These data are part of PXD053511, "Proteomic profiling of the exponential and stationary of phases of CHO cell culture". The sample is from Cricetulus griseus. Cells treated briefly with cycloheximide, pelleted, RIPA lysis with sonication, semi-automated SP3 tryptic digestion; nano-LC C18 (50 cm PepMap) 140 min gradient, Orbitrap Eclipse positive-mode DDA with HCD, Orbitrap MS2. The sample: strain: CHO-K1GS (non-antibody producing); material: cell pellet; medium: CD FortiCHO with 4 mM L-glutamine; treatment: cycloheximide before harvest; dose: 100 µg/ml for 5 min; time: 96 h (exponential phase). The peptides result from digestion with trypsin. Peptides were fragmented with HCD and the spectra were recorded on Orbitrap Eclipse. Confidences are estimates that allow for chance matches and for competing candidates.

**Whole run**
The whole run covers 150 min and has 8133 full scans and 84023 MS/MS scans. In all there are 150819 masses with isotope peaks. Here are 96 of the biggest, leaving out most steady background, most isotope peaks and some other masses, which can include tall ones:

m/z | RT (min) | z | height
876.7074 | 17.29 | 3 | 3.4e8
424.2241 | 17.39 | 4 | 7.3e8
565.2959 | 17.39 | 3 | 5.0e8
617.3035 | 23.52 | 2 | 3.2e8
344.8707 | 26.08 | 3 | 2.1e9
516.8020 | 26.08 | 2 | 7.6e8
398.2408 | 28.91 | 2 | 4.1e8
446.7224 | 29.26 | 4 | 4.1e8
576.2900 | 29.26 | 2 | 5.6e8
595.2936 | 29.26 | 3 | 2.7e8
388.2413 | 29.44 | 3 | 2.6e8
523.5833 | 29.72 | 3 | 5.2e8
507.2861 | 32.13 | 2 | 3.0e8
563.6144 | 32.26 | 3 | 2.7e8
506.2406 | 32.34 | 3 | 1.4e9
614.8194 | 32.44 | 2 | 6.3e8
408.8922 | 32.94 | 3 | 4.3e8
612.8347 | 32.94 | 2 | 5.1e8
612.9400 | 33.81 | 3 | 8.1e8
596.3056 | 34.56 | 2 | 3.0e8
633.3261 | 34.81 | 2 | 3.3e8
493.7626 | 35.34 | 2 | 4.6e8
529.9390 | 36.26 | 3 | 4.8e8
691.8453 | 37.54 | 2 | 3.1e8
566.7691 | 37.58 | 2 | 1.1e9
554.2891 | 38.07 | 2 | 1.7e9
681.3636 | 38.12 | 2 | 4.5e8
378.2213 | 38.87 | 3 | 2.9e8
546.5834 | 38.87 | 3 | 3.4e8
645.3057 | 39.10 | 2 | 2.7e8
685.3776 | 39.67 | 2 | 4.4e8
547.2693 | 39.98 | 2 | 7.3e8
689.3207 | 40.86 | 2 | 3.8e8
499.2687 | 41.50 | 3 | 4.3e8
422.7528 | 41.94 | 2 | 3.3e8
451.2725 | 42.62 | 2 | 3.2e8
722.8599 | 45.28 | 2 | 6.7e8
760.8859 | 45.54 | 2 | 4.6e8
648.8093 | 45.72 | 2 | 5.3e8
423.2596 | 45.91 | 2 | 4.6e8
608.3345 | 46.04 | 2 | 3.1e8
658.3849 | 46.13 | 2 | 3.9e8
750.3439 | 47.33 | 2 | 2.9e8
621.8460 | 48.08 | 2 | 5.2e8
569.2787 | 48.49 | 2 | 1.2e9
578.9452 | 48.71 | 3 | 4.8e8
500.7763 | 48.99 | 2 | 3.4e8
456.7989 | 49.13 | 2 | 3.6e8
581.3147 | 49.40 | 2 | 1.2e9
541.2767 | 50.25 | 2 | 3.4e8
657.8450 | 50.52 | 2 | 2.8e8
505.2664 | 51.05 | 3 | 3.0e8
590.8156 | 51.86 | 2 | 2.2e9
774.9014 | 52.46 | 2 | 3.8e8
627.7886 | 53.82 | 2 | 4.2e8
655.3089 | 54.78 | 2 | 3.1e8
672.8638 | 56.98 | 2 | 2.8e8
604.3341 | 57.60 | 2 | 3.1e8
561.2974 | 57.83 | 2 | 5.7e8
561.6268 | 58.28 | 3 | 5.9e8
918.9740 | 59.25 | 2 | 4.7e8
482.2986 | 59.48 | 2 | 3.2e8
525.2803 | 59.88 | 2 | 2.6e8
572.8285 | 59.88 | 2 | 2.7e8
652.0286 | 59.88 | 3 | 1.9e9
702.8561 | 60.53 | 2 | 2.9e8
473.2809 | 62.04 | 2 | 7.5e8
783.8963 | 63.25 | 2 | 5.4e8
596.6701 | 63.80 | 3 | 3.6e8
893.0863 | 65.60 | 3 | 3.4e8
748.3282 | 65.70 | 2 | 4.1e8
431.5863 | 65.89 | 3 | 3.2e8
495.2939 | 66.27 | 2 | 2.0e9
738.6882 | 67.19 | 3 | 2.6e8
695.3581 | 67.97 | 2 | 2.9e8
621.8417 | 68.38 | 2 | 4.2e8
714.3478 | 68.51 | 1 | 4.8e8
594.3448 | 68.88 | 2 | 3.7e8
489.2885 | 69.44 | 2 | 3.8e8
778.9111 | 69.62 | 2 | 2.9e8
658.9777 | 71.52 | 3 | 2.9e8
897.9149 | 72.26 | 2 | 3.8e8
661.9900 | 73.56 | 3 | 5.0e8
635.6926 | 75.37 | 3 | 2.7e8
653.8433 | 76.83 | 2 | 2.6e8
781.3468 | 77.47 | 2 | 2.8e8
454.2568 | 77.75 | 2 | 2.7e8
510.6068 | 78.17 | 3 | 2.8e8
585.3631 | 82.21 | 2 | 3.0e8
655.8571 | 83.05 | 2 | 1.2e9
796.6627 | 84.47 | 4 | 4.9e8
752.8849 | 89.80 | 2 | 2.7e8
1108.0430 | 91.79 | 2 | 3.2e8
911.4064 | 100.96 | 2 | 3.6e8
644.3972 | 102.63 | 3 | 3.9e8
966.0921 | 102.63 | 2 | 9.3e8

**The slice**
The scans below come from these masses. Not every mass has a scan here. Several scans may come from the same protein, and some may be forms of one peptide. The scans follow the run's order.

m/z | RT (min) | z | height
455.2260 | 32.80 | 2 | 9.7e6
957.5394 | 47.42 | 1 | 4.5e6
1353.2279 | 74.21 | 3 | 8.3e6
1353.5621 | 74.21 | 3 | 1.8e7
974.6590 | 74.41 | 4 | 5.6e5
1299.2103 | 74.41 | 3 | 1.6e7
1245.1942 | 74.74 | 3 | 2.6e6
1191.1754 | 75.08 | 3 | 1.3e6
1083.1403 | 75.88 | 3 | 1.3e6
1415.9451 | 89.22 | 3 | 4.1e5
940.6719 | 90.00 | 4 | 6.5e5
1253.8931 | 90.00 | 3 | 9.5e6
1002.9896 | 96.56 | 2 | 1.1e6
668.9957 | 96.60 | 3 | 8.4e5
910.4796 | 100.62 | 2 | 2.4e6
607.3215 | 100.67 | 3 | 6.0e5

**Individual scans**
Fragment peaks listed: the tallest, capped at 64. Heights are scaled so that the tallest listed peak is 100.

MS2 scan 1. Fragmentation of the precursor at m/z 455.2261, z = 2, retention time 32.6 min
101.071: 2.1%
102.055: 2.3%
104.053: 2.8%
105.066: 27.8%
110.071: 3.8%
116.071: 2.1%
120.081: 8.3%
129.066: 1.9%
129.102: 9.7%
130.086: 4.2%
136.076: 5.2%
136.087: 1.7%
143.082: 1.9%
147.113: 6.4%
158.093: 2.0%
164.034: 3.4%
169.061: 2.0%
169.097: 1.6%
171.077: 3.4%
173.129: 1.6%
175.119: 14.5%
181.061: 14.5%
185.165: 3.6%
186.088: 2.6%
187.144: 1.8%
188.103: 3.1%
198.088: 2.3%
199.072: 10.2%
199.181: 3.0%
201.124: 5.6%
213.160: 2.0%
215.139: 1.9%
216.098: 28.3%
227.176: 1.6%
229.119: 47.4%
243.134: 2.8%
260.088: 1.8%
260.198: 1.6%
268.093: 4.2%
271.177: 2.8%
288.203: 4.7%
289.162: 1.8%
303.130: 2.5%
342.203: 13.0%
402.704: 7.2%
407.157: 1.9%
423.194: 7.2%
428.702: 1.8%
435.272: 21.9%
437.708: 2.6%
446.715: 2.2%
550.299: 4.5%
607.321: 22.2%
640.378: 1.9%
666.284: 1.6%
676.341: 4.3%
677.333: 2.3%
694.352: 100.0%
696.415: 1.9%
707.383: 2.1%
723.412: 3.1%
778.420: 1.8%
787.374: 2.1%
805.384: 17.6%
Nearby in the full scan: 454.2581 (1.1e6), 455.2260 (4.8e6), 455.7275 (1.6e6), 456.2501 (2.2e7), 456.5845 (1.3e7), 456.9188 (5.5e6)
Peptide call: SQSGDFLR, probability 0.99
Source protein: peptidylprolyl isomerase (Fkbp9, G3HMQ0)
Identified fragments: immonium Q 101.071 | immonium F 120.081 | y1-NH3 158.093 | y1 175.119 | a2 188.103 | b2-H2O 198.088 | b2-NH3 199.072 | b2 216.098 | int SGD 260.088 | y2-NH3 271.177 | y2 288.203 | b3 303.130 | y7-H2O^2 402.704 | int SGDF 407.157 | y3 435.272 | precursor-NH3^2 446.715 | y4 550.299 | y5 607.321 | y6-H2O 676.341 | y6-NH3 677.333 | y6 694.352 | y7-NH3 805.384

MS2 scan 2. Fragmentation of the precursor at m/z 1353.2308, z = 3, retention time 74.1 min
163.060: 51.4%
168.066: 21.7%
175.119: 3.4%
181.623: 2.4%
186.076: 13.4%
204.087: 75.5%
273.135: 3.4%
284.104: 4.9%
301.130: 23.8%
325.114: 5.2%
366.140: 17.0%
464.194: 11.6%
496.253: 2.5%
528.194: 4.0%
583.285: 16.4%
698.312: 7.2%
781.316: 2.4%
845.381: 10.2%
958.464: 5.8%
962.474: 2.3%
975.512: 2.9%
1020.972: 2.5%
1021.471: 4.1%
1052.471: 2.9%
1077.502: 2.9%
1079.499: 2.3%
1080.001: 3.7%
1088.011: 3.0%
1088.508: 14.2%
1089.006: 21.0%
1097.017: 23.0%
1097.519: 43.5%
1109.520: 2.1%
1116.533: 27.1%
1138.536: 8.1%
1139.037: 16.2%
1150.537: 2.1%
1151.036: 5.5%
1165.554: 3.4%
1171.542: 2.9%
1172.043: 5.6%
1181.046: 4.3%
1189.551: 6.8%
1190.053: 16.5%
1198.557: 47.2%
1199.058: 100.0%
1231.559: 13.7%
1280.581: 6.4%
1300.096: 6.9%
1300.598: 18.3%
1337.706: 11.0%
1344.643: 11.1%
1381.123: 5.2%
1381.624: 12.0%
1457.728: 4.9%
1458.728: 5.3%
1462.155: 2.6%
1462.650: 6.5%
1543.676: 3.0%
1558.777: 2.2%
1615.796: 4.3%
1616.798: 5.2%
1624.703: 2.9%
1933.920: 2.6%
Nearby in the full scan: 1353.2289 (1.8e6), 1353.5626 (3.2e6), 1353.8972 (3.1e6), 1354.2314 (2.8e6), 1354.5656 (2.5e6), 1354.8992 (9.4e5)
Peptide call: YHYN(HexNAc2Hex9)GTLLDGTLFDSSYAR, probability 0.90
Source protein: peptidylprolyl isomerase (Fkbp9, G3HMQ0)
Identified fragments: ox HexNAc-2H2O 168.066 | y1 175.119 | ox HexNAc-H2O 186.076 | ox HexNAc 204.087 | a2 273.135 | b2 301.130 | ox HexHexNAc 366.140 | b3 464.194 | y4 496.253 | ox Hex2HexNAc 528.194 | y5 583.285 | y6 698.312 | y7 845.381 | y8 958.464 | b8 962.474 | b9 1077.502 | Y0^2 1097.017 | Y0^2+i 1097.519 | y10 1116.533 | Y1^2 1198.557 | Y1^2+i 1199.058 | y11 1231.559 | Y2^2 1300.096 | Y2^2+i 1300.598 | y12 1344.643 | Y3^2 1381.123 | Y3^2+i 1381.624 | y13 1457.728 | y13+i 1458.728 | Y4^2 1462.155 | Y4^2+i 1462.650 | y14 1558.777 | y15 1615.796 | y15+i 1616.798

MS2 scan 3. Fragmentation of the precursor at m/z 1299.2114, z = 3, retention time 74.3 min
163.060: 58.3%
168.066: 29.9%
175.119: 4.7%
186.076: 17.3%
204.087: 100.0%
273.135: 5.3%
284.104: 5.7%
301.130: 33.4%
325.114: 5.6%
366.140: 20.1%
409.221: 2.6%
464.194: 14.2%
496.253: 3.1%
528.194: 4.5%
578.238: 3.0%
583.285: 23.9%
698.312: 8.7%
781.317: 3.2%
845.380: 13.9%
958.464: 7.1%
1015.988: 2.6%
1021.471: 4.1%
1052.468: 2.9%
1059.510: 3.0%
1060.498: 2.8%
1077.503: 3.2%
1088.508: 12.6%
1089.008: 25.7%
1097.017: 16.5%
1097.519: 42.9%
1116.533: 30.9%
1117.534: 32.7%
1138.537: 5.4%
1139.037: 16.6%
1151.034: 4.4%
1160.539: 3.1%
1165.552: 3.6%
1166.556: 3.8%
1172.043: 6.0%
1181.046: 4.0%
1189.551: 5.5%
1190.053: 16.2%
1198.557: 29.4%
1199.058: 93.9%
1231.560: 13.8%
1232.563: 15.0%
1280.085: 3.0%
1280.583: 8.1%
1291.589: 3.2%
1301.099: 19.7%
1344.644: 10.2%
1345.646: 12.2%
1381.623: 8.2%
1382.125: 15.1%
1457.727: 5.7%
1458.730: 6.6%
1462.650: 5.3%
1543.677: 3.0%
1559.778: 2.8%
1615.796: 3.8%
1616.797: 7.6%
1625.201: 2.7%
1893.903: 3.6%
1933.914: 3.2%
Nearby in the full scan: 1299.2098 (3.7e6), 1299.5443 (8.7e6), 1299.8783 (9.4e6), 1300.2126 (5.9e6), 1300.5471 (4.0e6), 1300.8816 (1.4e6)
Peptide call: YHYN(HexNAc2Hex8)GTLLDGTLFDSSYAR, probability 0.90
Source protein: peptidylprolyl isomerase (Fkbp9, G3HMQ0)
Identified fragments: ox HexNAc-2H2O 168.066 | y1 175.119 | ox HexNAc-H2O 186.076 | ox HexNAc 204.087 | a2 273.135 | b2 301.130 | ox HexHexNAc 366.140 | y3 409.221 | b3 464.194 | y4 496.253 | ox Hex2HexNAc 528.194 | b4 578.238 | y5 583.285 | y6 698.312 | y7 845.380 | y8 958.464 | y9 1059.510 | b9 1077.503 | Y0^2 1097.017 | y10 1116.533 | y10+i 1117.534 | Y1^2 1198.557 | y11 1231.560 | y11+i 1232.563 | y12 1344.644 | y12+i 1345.646 | y13 1457.727 | y13+i 1458.730 | y15 1615.796

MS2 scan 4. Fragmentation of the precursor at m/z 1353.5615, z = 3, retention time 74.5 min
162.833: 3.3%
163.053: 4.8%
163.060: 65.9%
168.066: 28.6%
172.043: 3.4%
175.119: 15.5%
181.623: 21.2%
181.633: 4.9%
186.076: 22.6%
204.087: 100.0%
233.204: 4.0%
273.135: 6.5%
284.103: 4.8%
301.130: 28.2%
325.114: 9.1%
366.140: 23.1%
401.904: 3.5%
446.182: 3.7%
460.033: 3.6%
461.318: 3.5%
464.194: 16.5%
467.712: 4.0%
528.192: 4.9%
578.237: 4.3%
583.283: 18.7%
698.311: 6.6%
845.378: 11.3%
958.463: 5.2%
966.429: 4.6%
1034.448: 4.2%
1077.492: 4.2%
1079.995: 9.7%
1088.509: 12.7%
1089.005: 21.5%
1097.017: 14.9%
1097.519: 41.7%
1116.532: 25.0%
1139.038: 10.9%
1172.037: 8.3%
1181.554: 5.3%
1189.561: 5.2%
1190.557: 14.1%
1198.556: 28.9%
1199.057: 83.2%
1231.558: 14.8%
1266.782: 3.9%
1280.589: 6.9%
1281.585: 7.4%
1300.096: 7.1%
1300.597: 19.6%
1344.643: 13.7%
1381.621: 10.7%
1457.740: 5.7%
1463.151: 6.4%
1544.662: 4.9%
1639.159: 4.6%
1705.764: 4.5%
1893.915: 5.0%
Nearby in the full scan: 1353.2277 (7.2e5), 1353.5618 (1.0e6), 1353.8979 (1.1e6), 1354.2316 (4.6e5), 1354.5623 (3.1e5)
Peptide call: YHYN(HexNAc2Hex9)GTLLDGTLFDSSYAR picked at isotope +1, probability 0.90
Source protein: peptidylprolyl isomerase (Fkbp9, G3HMQ0)
Identified fragments: ox HexNAc-2H2O 168.066 | y1 175.119 | ox HexNAc-H2O 186.076 | ox HexNAc 204.087 | a2 273.135 | b2 301.130 | ox HexHexNAc 366.140 | b3-H2O 446.182 | b3 464.194 | ox Hex2HexNAc 528.192 | b4 578.237 | y5 583.283 | y6 698.311 | y7 845.378 | y8 958.463 | b9 1077.492 | Y0^2 1097.017 | Y0^2+i 1097.519 | y10 1116.532 | Y1^2 1198.556 | Y1^2+i 1199.057 | y11 1231.558 | Y2^2 1300.096 | Y2^2+i 1300.597 | y12 1344.643

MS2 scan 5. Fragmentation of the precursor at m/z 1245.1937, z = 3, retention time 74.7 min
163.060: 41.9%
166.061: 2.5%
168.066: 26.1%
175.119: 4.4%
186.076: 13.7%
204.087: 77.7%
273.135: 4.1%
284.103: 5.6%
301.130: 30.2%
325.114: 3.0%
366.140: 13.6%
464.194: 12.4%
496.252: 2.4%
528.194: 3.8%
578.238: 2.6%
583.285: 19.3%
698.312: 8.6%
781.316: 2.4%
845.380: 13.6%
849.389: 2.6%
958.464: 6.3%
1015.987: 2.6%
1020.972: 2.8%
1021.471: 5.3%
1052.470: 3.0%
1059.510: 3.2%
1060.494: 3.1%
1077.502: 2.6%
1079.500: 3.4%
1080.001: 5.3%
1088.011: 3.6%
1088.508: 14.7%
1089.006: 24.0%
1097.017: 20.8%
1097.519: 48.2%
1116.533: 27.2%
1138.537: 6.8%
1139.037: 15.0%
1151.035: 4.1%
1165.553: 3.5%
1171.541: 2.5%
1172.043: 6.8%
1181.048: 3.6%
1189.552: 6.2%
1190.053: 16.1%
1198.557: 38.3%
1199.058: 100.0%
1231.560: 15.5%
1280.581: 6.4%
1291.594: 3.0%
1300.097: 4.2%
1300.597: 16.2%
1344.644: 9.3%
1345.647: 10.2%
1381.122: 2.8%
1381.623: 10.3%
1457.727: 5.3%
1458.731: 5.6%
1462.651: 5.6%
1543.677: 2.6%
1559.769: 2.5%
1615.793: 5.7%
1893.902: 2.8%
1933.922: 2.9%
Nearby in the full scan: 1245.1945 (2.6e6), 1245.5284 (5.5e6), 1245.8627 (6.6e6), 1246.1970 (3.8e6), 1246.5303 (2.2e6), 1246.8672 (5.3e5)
Peptide call: YHYN(HexNAc2Hex7)GTLLDGTLFDSSYAR, probability 0.90
Source protein: peptidylprolyl isomerase (Fkbp9, G3HMQ0)
Identified fragments: ox HexNAc-2H2O 168.066 | y1 175.119 | ox HexNAc-H2O 186.076 | ox HexNAc 204.087 | a2 273.135 | b2 301.130 | ox HexHexNAc 366.140 | b3 464.194 | y4 496.252 | ox Hex2HexNAc 528.194 | b4 578.238 | y5 583.285 | y6 698.312 | y7 845.380 | b7 849.389 | y8 958.464 | y9 1059.510 | b9 1077.502 | Y0^2 1097.017 | Y0^2+i 1097.519 | y10 1116.533 | Y1^2 1198.557 | Y1^2+i 1199.058 | y11 1231.560 | Y2^2 1300.097 | y12 1344.644 | y12+i 1345.647 | Y3^2 1381.122 | y13 1457.727 | y13+i 1458.731 | y15 1615.793

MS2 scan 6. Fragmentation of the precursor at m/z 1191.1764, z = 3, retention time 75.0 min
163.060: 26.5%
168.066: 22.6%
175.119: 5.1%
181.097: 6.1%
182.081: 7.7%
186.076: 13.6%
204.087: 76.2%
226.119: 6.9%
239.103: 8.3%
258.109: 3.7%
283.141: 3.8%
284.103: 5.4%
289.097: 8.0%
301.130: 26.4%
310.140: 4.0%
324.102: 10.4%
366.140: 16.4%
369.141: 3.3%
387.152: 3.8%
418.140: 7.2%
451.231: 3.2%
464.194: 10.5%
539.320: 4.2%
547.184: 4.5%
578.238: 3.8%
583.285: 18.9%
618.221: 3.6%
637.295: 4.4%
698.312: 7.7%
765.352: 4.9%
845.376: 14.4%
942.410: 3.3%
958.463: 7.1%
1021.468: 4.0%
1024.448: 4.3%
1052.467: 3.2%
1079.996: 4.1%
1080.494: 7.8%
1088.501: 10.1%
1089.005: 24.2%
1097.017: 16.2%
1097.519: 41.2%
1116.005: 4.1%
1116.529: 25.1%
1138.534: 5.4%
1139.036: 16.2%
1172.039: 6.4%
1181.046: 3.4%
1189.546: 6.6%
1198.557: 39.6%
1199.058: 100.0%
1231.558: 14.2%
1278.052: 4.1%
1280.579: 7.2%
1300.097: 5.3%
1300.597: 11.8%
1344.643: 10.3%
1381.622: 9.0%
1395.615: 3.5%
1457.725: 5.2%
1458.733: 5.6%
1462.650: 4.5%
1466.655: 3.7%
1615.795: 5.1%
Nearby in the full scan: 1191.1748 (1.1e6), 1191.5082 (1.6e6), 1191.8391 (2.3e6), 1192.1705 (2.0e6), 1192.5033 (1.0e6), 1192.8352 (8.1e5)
Peptide call: YHYN(HexNAc2Hex6)GTLLDGTLFDSSYAR, probability 0.90
Source protein: peptidylprolyl isomerase (Fkbp9, G3HMQ0)
Identified fragments: ox HexNAc-2H2O 168.066 | y1 175.119 | ox HexNAc-H2O 186.076 | ox HexNAc 204.087 | y5-H2O^2 283.141 | b2 301.130 | ox HexHexNAc 366.140 | b3 464.194 | b4 578.238 | y5 583.285 | y6 698.312 | y7 845.376 | y8 958.463 | Y0^2 1097.017 | Y0^2+i 1097.519 | y10 1116.529 | Y1^2 1198.557 | Y1^2+i 1199.058 | y11 1231.558 | Y2^2 1300.097 | Y2^2+i 1300.597 | y12 1344.643 | y13 1457.725 | y13+i 1458.733 | y15 1615.795

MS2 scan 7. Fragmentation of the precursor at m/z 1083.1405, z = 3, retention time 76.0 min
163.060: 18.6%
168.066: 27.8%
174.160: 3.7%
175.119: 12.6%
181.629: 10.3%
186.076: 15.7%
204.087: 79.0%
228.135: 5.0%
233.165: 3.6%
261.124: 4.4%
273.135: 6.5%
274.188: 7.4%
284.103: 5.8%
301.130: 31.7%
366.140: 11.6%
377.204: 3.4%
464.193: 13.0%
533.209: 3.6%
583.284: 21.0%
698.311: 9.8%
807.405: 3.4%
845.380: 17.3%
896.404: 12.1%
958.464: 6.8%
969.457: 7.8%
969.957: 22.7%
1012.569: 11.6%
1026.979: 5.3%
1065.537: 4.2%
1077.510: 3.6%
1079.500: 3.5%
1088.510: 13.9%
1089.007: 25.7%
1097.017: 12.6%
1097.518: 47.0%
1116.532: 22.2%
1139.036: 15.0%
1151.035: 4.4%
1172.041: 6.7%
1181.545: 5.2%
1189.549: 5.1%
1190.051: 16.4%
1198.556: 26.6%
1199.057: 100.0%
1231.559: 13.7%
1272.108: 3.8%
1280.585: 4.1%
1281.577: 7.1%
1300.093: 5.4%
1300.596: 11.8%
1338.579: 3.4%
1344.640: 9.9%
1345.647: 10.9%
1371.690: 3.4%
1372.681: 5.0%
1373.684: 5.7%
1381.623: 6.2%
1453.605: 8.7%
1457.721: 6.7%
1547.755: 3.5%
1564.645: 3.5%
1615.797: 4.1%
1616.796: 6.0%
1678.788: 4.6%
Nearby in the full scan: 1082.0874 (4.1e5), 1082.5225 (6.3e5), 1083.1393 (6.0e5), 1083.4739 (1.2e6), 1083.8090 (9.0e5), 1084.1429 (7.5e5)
Peptide call: YHYN(HexNAc2Hex4)GTLLDGTLFDSSYAR, probability 0.90
Source protein: peptidylprolyl isomerase (Fkbp9, G3HMQ0)
Identified fragments: ox HexNAc-2H2O 168.066 | y1 175.119 | ox HexNAc-H2O 186.076 | ox HexNAc 204.087 | a2 273.135 | b2 301.130 | ox HexHexNAc 366.140 | b3 464.193 | y5 583.284 | y6 698.311 | y7 845.380 | y8 958.464 | b9 1077.510 | Y0^2 1097.017 | y10 1116.532 | Y1^2 1198.556 | y11 1231.559 | Y2^2 1300.093 | Y2^2+i 1300.596 | y12 1344.640 | y12+i 1345.647 | y13 1457.721 | y15 1615.797 | y15+i 1616.796

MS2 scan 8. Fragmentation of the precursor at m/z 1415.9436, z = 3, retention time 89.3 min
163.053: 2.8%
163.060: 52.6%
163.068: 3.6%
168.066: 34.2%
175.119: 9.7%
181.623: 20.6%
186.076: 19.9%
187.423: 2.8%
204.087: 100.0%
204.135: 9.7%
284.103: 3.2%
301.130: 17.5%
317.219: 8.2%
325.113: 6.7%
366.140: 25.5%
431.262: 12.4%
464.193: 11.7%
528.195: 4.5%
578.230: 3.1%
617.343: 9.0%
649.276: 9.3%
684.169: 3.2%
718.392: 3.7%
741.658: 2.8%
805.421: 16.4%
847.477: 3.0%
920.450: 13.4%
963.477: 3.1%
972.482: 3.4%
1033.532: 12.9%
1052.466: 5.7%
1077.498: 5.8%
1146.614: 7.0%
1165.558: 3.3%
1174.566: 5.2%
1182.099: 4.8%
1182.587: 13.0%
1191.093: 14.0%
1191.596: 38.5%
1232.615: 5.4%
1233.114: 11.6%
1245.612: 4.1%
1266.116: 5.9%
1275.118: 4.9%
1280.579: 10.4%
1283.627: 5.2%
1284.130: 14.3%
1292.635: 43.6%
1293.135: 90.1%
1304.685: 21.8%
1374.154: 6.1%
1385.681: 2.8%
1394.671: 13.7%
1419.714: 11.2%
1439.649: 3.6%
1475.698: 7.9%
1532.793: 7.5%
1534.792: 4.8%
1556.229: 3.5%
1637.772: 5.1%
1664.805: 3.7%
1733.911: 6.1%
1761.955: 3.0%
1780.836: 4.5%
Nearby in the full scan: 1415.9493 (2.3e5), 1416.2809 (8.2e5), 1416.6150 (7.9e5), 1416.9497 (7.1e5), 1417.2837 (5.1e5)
Peptide call: YHYN(HexNAc2Hex9)ASLLDGTLLDSTWNLGK, probability 0.90
Source protein: peptidylprolyl isomerase (Fkbp9, G3HMQ0)
Identified fragments: ox HexNAc-2H2O 168.066 | ox HexNAc-H2O 186.076 | ox HexNAc 204.087 | y2 204.135 | b2 301.130 | y3 317.219 | ox HexHexNAc 366.140 | y4 431.262 | b3 464.193 | ox Hex2HexNAc 528.195 | y5 617.343 | b5 649.276 | y6 718.392 | y7 805.421 | y8 920.450 | y9 1033.532 | b9 1077.498 | y10 1146.614 | Y0^2 1191.093 | Y0^2+i 1191.596 | Y1^2 1292.635 | Y1^2+i 1293.135 | y12 1304.685 | y13 1419.714 | y14 1532.793 | Y4^2 1556.229

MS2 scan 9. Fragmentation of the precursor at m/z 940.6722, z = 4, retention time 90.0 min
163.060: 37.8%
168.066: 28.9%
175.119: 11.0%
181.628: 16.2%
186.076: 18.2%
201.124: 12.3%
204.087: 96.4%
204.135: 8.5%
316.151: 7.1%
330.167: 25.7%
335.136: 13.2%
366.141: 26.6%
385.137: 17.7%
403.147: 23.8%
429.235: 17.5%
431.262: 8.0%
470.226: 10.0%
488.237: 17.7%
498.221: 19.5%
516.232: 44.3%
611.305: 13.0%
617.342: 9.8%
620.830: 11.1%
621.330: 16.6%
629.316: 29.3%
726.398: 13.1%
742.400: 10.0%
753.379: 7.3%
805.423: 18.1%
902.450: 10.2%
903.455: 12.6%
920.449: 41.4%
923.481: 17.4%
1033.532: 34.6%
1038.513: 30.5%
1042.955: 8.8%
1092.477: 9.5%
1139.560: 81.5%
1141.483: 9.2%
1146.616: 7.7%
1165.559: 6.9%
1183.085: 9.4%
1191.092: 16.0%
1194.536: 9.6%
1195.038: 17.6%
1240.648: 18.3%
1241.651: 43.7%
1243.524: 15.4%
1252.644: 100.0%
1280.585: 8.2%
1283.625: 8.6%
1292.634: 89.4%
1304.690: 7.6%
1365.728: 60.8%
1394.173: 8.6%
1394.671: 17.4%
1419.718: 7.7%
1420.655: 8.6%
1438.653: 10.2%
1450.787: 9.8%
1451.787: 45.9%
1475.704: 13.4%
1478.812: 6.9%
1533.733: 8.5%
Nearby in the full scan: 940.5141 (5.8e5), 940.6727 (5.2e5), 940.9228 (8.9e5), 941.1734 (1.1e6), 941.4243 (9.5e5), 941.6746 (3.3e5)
Peptide call: YHYN(HexNAc2Hex6)ASLLDGTLLDSTWNLGK, probability 0.90
Source protein: peptidylprolyl isomerase (Fkbp9, G3HMQ0)
Identified fragments: ox HexNAc-2H2O 168.066 | ox HexNAc-H2O 186.076 | ox HexNAc 204.087 | y2 204.135 | int LDS 316.151 | ox HexHexNAc 366.141 | int SLLD 429.235 | y4 431.262 | y5 617.342 | y7 805.423 | y8 920.449 | y9 1033.532 | y10 1146.616 | Y0^2 1191.092 | Y1^2 1292.634 | y12 1304.690 | Y2^2 1394.173 | Y2^2+i 1394.671 | y13 1419.718

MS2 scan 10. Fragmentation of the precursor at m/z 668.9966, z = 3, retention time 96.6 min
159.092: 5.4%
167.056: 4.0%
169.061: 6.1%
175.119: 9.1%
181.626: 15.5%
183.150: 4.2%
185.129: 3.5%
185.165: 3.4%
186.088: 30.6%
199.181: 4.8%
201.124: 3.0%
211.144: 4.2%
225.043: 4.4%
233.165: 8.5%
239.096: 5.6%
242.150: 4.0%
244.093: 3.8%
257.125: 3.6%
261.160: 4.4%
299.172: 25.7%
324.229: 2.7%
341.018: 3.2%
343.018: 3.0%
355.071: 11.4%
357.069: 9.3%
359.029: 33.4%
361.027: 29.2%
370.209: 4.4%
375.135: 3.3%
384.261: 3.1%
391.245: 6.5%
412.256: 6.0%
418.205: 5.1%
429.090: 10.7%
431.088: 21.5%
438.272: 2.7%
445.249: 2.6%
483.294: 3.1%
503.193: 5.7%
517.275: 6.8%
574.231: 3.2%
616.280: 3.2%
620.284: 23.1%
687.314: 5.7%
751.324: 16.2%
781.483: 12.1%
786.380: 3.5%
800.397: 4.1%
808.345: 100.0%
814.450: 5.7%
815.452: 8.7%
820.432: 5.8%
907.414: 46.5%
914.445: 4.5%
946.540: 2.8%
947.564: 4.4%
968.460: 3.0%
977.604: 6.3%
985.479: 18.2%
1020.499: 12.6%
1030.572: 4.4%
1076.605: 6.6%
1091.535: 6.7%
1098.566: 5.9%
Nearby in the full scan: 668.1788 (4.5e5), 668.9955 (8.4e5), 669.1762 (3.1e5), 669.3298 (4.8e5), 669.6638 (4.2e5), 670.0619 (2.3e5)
Peptide call: GQLIAGMDQALVGMCVNER, probability 0.99
Source protein: peptidylprolyl isomerase (Fkbp9, G3HMQ0)
Identified fragments: b2-NH3 169.061 | y1 175.119 | int IA 185.129 | b2 186.088 | int QL 242.150 | int DQ 244.093 | b3 299.172 | int MDQ 375.135 | a4 384.261 | b4 412.256 | y3 418.205 | b5 483.294 | y4 517.275 | y5 620.284 | y6 751.324 | b8 786.380 | y7 808.345 | y8 907.414 | b9 914.445 | b10-NH3 968.460 | b10 985.479 | y9 1020.499 | y10 1091.535 | b11 1098.566

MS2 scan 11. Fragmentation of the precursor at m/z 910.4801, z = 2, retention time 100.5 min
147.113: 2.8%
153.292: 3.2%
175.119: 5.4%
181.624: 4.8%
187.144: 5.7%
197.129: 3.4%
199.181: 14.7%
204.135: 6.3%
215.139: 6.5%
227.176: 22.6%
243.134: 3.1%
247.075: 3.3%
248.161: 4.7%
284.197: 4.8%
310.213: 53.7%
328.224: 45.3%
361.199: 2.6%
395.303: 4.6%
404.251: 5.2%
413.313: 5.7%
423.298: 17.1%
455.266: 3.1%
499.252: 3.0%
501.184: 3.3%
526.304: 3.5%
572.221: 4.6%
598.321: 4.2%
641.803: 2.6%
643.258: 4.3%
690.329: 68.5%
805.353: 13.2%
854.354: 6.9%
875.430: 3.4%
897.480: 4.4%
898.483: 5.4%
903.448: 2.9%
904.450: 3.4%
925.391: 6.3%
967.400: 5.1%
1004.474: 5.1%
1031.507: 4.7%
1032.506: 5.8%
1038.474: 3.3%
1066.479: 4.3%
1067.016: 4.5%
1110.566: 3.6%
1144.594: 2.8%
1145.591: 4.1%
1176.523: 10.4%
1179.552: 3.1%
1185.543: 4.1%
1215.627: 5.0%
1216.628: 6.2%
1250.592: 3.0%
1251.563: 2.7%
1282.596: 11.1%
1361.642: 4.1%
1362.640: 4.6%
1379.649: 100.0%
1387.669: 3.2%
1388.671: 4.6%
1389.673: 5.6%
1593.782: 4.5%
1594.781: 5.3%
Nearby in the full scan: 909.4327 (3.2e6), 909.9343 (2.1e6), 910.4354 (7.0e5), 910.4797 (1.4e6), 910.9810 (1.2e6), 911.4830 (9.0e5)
Peptide call: IITIPPFLAYGEEGDGK, probability 0.99
Source protein: peptidylprolyl isomerase (Fkbp9, G3HMQ0)
Identified fragments: y1 147.113 | int IT-CO 187.144 | int IT-H2O 197.129 | a2 199.181 | y2 204.135 | int IT 215.139 | b2 227.176 | b3-H2O 310.213 | b3 328.224 | b4-H2O 423.298 | int IPPF 455.266 | int PPFLA 526.304 | y12^2 641.803 | y13^2 690.329 | y8 854.354 | y9 925.391 | y10 1038.474 | y11 1185.543 | y12 1282.596 | y13-H2O 1361.642 | y13-H2O+i 1362.640 | y13 1379.649 | y15 1593.782 | y15+i 1594.781

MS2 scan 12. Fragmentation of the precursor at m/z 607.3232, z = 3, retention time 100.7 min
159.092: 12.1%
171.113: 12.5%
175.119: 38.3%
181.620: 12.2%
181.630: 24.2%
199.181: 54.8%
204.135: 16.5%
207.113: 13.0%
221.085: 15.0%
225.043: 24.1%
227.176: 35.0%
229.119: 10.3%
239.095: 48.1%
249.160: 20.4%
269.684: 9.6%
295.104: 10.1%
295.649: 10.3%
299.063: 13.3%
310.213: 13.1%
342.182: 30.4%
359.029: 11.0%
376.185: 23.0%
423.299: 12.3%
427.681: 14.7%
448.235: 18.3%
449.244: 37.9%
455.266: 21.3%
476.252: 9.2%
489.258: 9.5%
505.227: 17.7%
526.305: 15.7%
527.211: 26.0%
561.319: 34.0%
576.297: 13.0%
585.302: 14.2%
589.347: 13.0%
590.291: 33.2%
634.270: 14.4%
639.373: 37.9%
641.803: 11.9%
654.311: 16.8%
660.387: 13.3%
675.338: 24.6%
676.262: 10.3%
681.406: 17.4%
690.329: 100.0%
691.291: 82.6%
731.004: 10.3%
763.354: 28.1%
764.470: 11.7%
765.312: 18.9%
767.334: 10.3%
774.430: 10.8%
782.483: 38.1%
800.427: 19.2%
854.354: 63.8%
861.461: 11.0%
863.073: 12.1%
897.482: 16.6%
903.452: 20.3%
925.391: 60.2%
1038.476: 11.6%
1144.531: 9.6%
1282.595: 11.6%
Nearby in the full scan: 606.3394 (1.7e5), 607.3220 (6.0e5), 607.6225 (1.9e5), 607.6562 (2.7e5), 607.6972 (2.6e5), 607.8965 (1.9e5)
Same neutral mass as scan 11, in a different charge state and at about the same time. Recurring here: that scan's b2, y2, y8, y9, y10, y12, y12^2 and y13^2.
Peptide call: IITIPPFLAYGEEGDGK, probability 0.99
Source protein: peptidylprolyl isomerase (Fkbp9, G3HMQ0)
Identified fragments: a2 199.181 | y2 204.135 | b2 227.176 | b3-H2O 310.213 | int PPF 342.182 | y4 376.185 | b4-H2O 423.299 | y8^2 427.681 | int IPPF 455.266 | y5 505.227 | int PPFLA 526.305 | y6 634.270 | y12^2 641.803 | y13^2 690.329 | y7 691.291 | b7-H2O 764.470 | b7 782.483 | y8 854.354 | y9 925.391 | y10 1038.476 | y12 1282.595

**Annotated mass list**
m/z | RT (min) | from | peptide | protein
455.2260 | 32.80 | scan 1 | SQSGDFLR | Fkbp9
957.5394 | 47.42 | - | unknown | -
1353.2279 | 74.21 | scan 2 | YHYN(HexNAc2Hex9)GTLLDGTLFDSSYAR | Fkbp9
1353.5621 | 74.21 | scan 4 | YHYN(HexNAc2Hex9)GTLLDGTLFDSSYAR picked at isotope +1 | Fkbp9
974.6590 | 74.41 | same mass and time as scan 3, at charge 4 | YHYN(HexNAc2Hex8)GTLLDGTLFDSSYAR | Fkbp9
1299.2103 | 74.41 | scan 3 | YHYN(HexNAc2Hex8)GTLLDGTLFDSSYAR | Fkbp9
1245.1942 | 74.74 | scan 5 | YHYN(HexNAc2Hex7)GTLLDGTLFDSSYAR | Fkbp9
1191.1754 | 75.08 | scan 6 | YHYN(HexNAc2Hex6)GTLLDGTLFDSSYAR | Fkbp9
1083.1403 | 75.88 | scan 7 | YHYN(HexNAc2Hex4)GTLLDGTLFDSSYAR | Fkbp9
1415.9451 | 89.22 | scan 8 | YHYN(HexNAc2Hex9)ASLLDGTLLDSTWNLGK | Fkbp9
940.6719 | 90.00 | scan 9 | YHYN(HexNAc2Hex6)ASLLDGTLLDSTWNLGK | Fkbp9
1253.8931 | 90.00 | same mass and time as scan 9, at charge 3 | YHYN(HexNAc2Hex6)ASLLDGTLLDSTWNLGK | Fkbp9
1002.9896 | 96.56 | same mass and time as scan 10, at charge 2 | GQLIAGMDQALVGMCVNER | Fkbp9
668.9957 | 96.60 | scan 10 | GQLIAGMDQALVGMCVNER | Fkbp9
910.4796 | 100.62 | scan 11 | IITIPPFLAYGEEGDGK | Fkbp9
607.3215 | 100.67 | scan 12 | IITIPPFLAYGEEGDGK | Fkbp9

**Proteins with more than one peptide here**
- Scans 1, 2, 3, 4, 5, 6, 7, 8, 9, 10, 11 and 12: 5 peptides of peptidylprolyl isomerase (Fkbp9, G3HMQ0). These scans cover residues 88-106, 220-236, 275-301 and 394-414 of its 570 residues.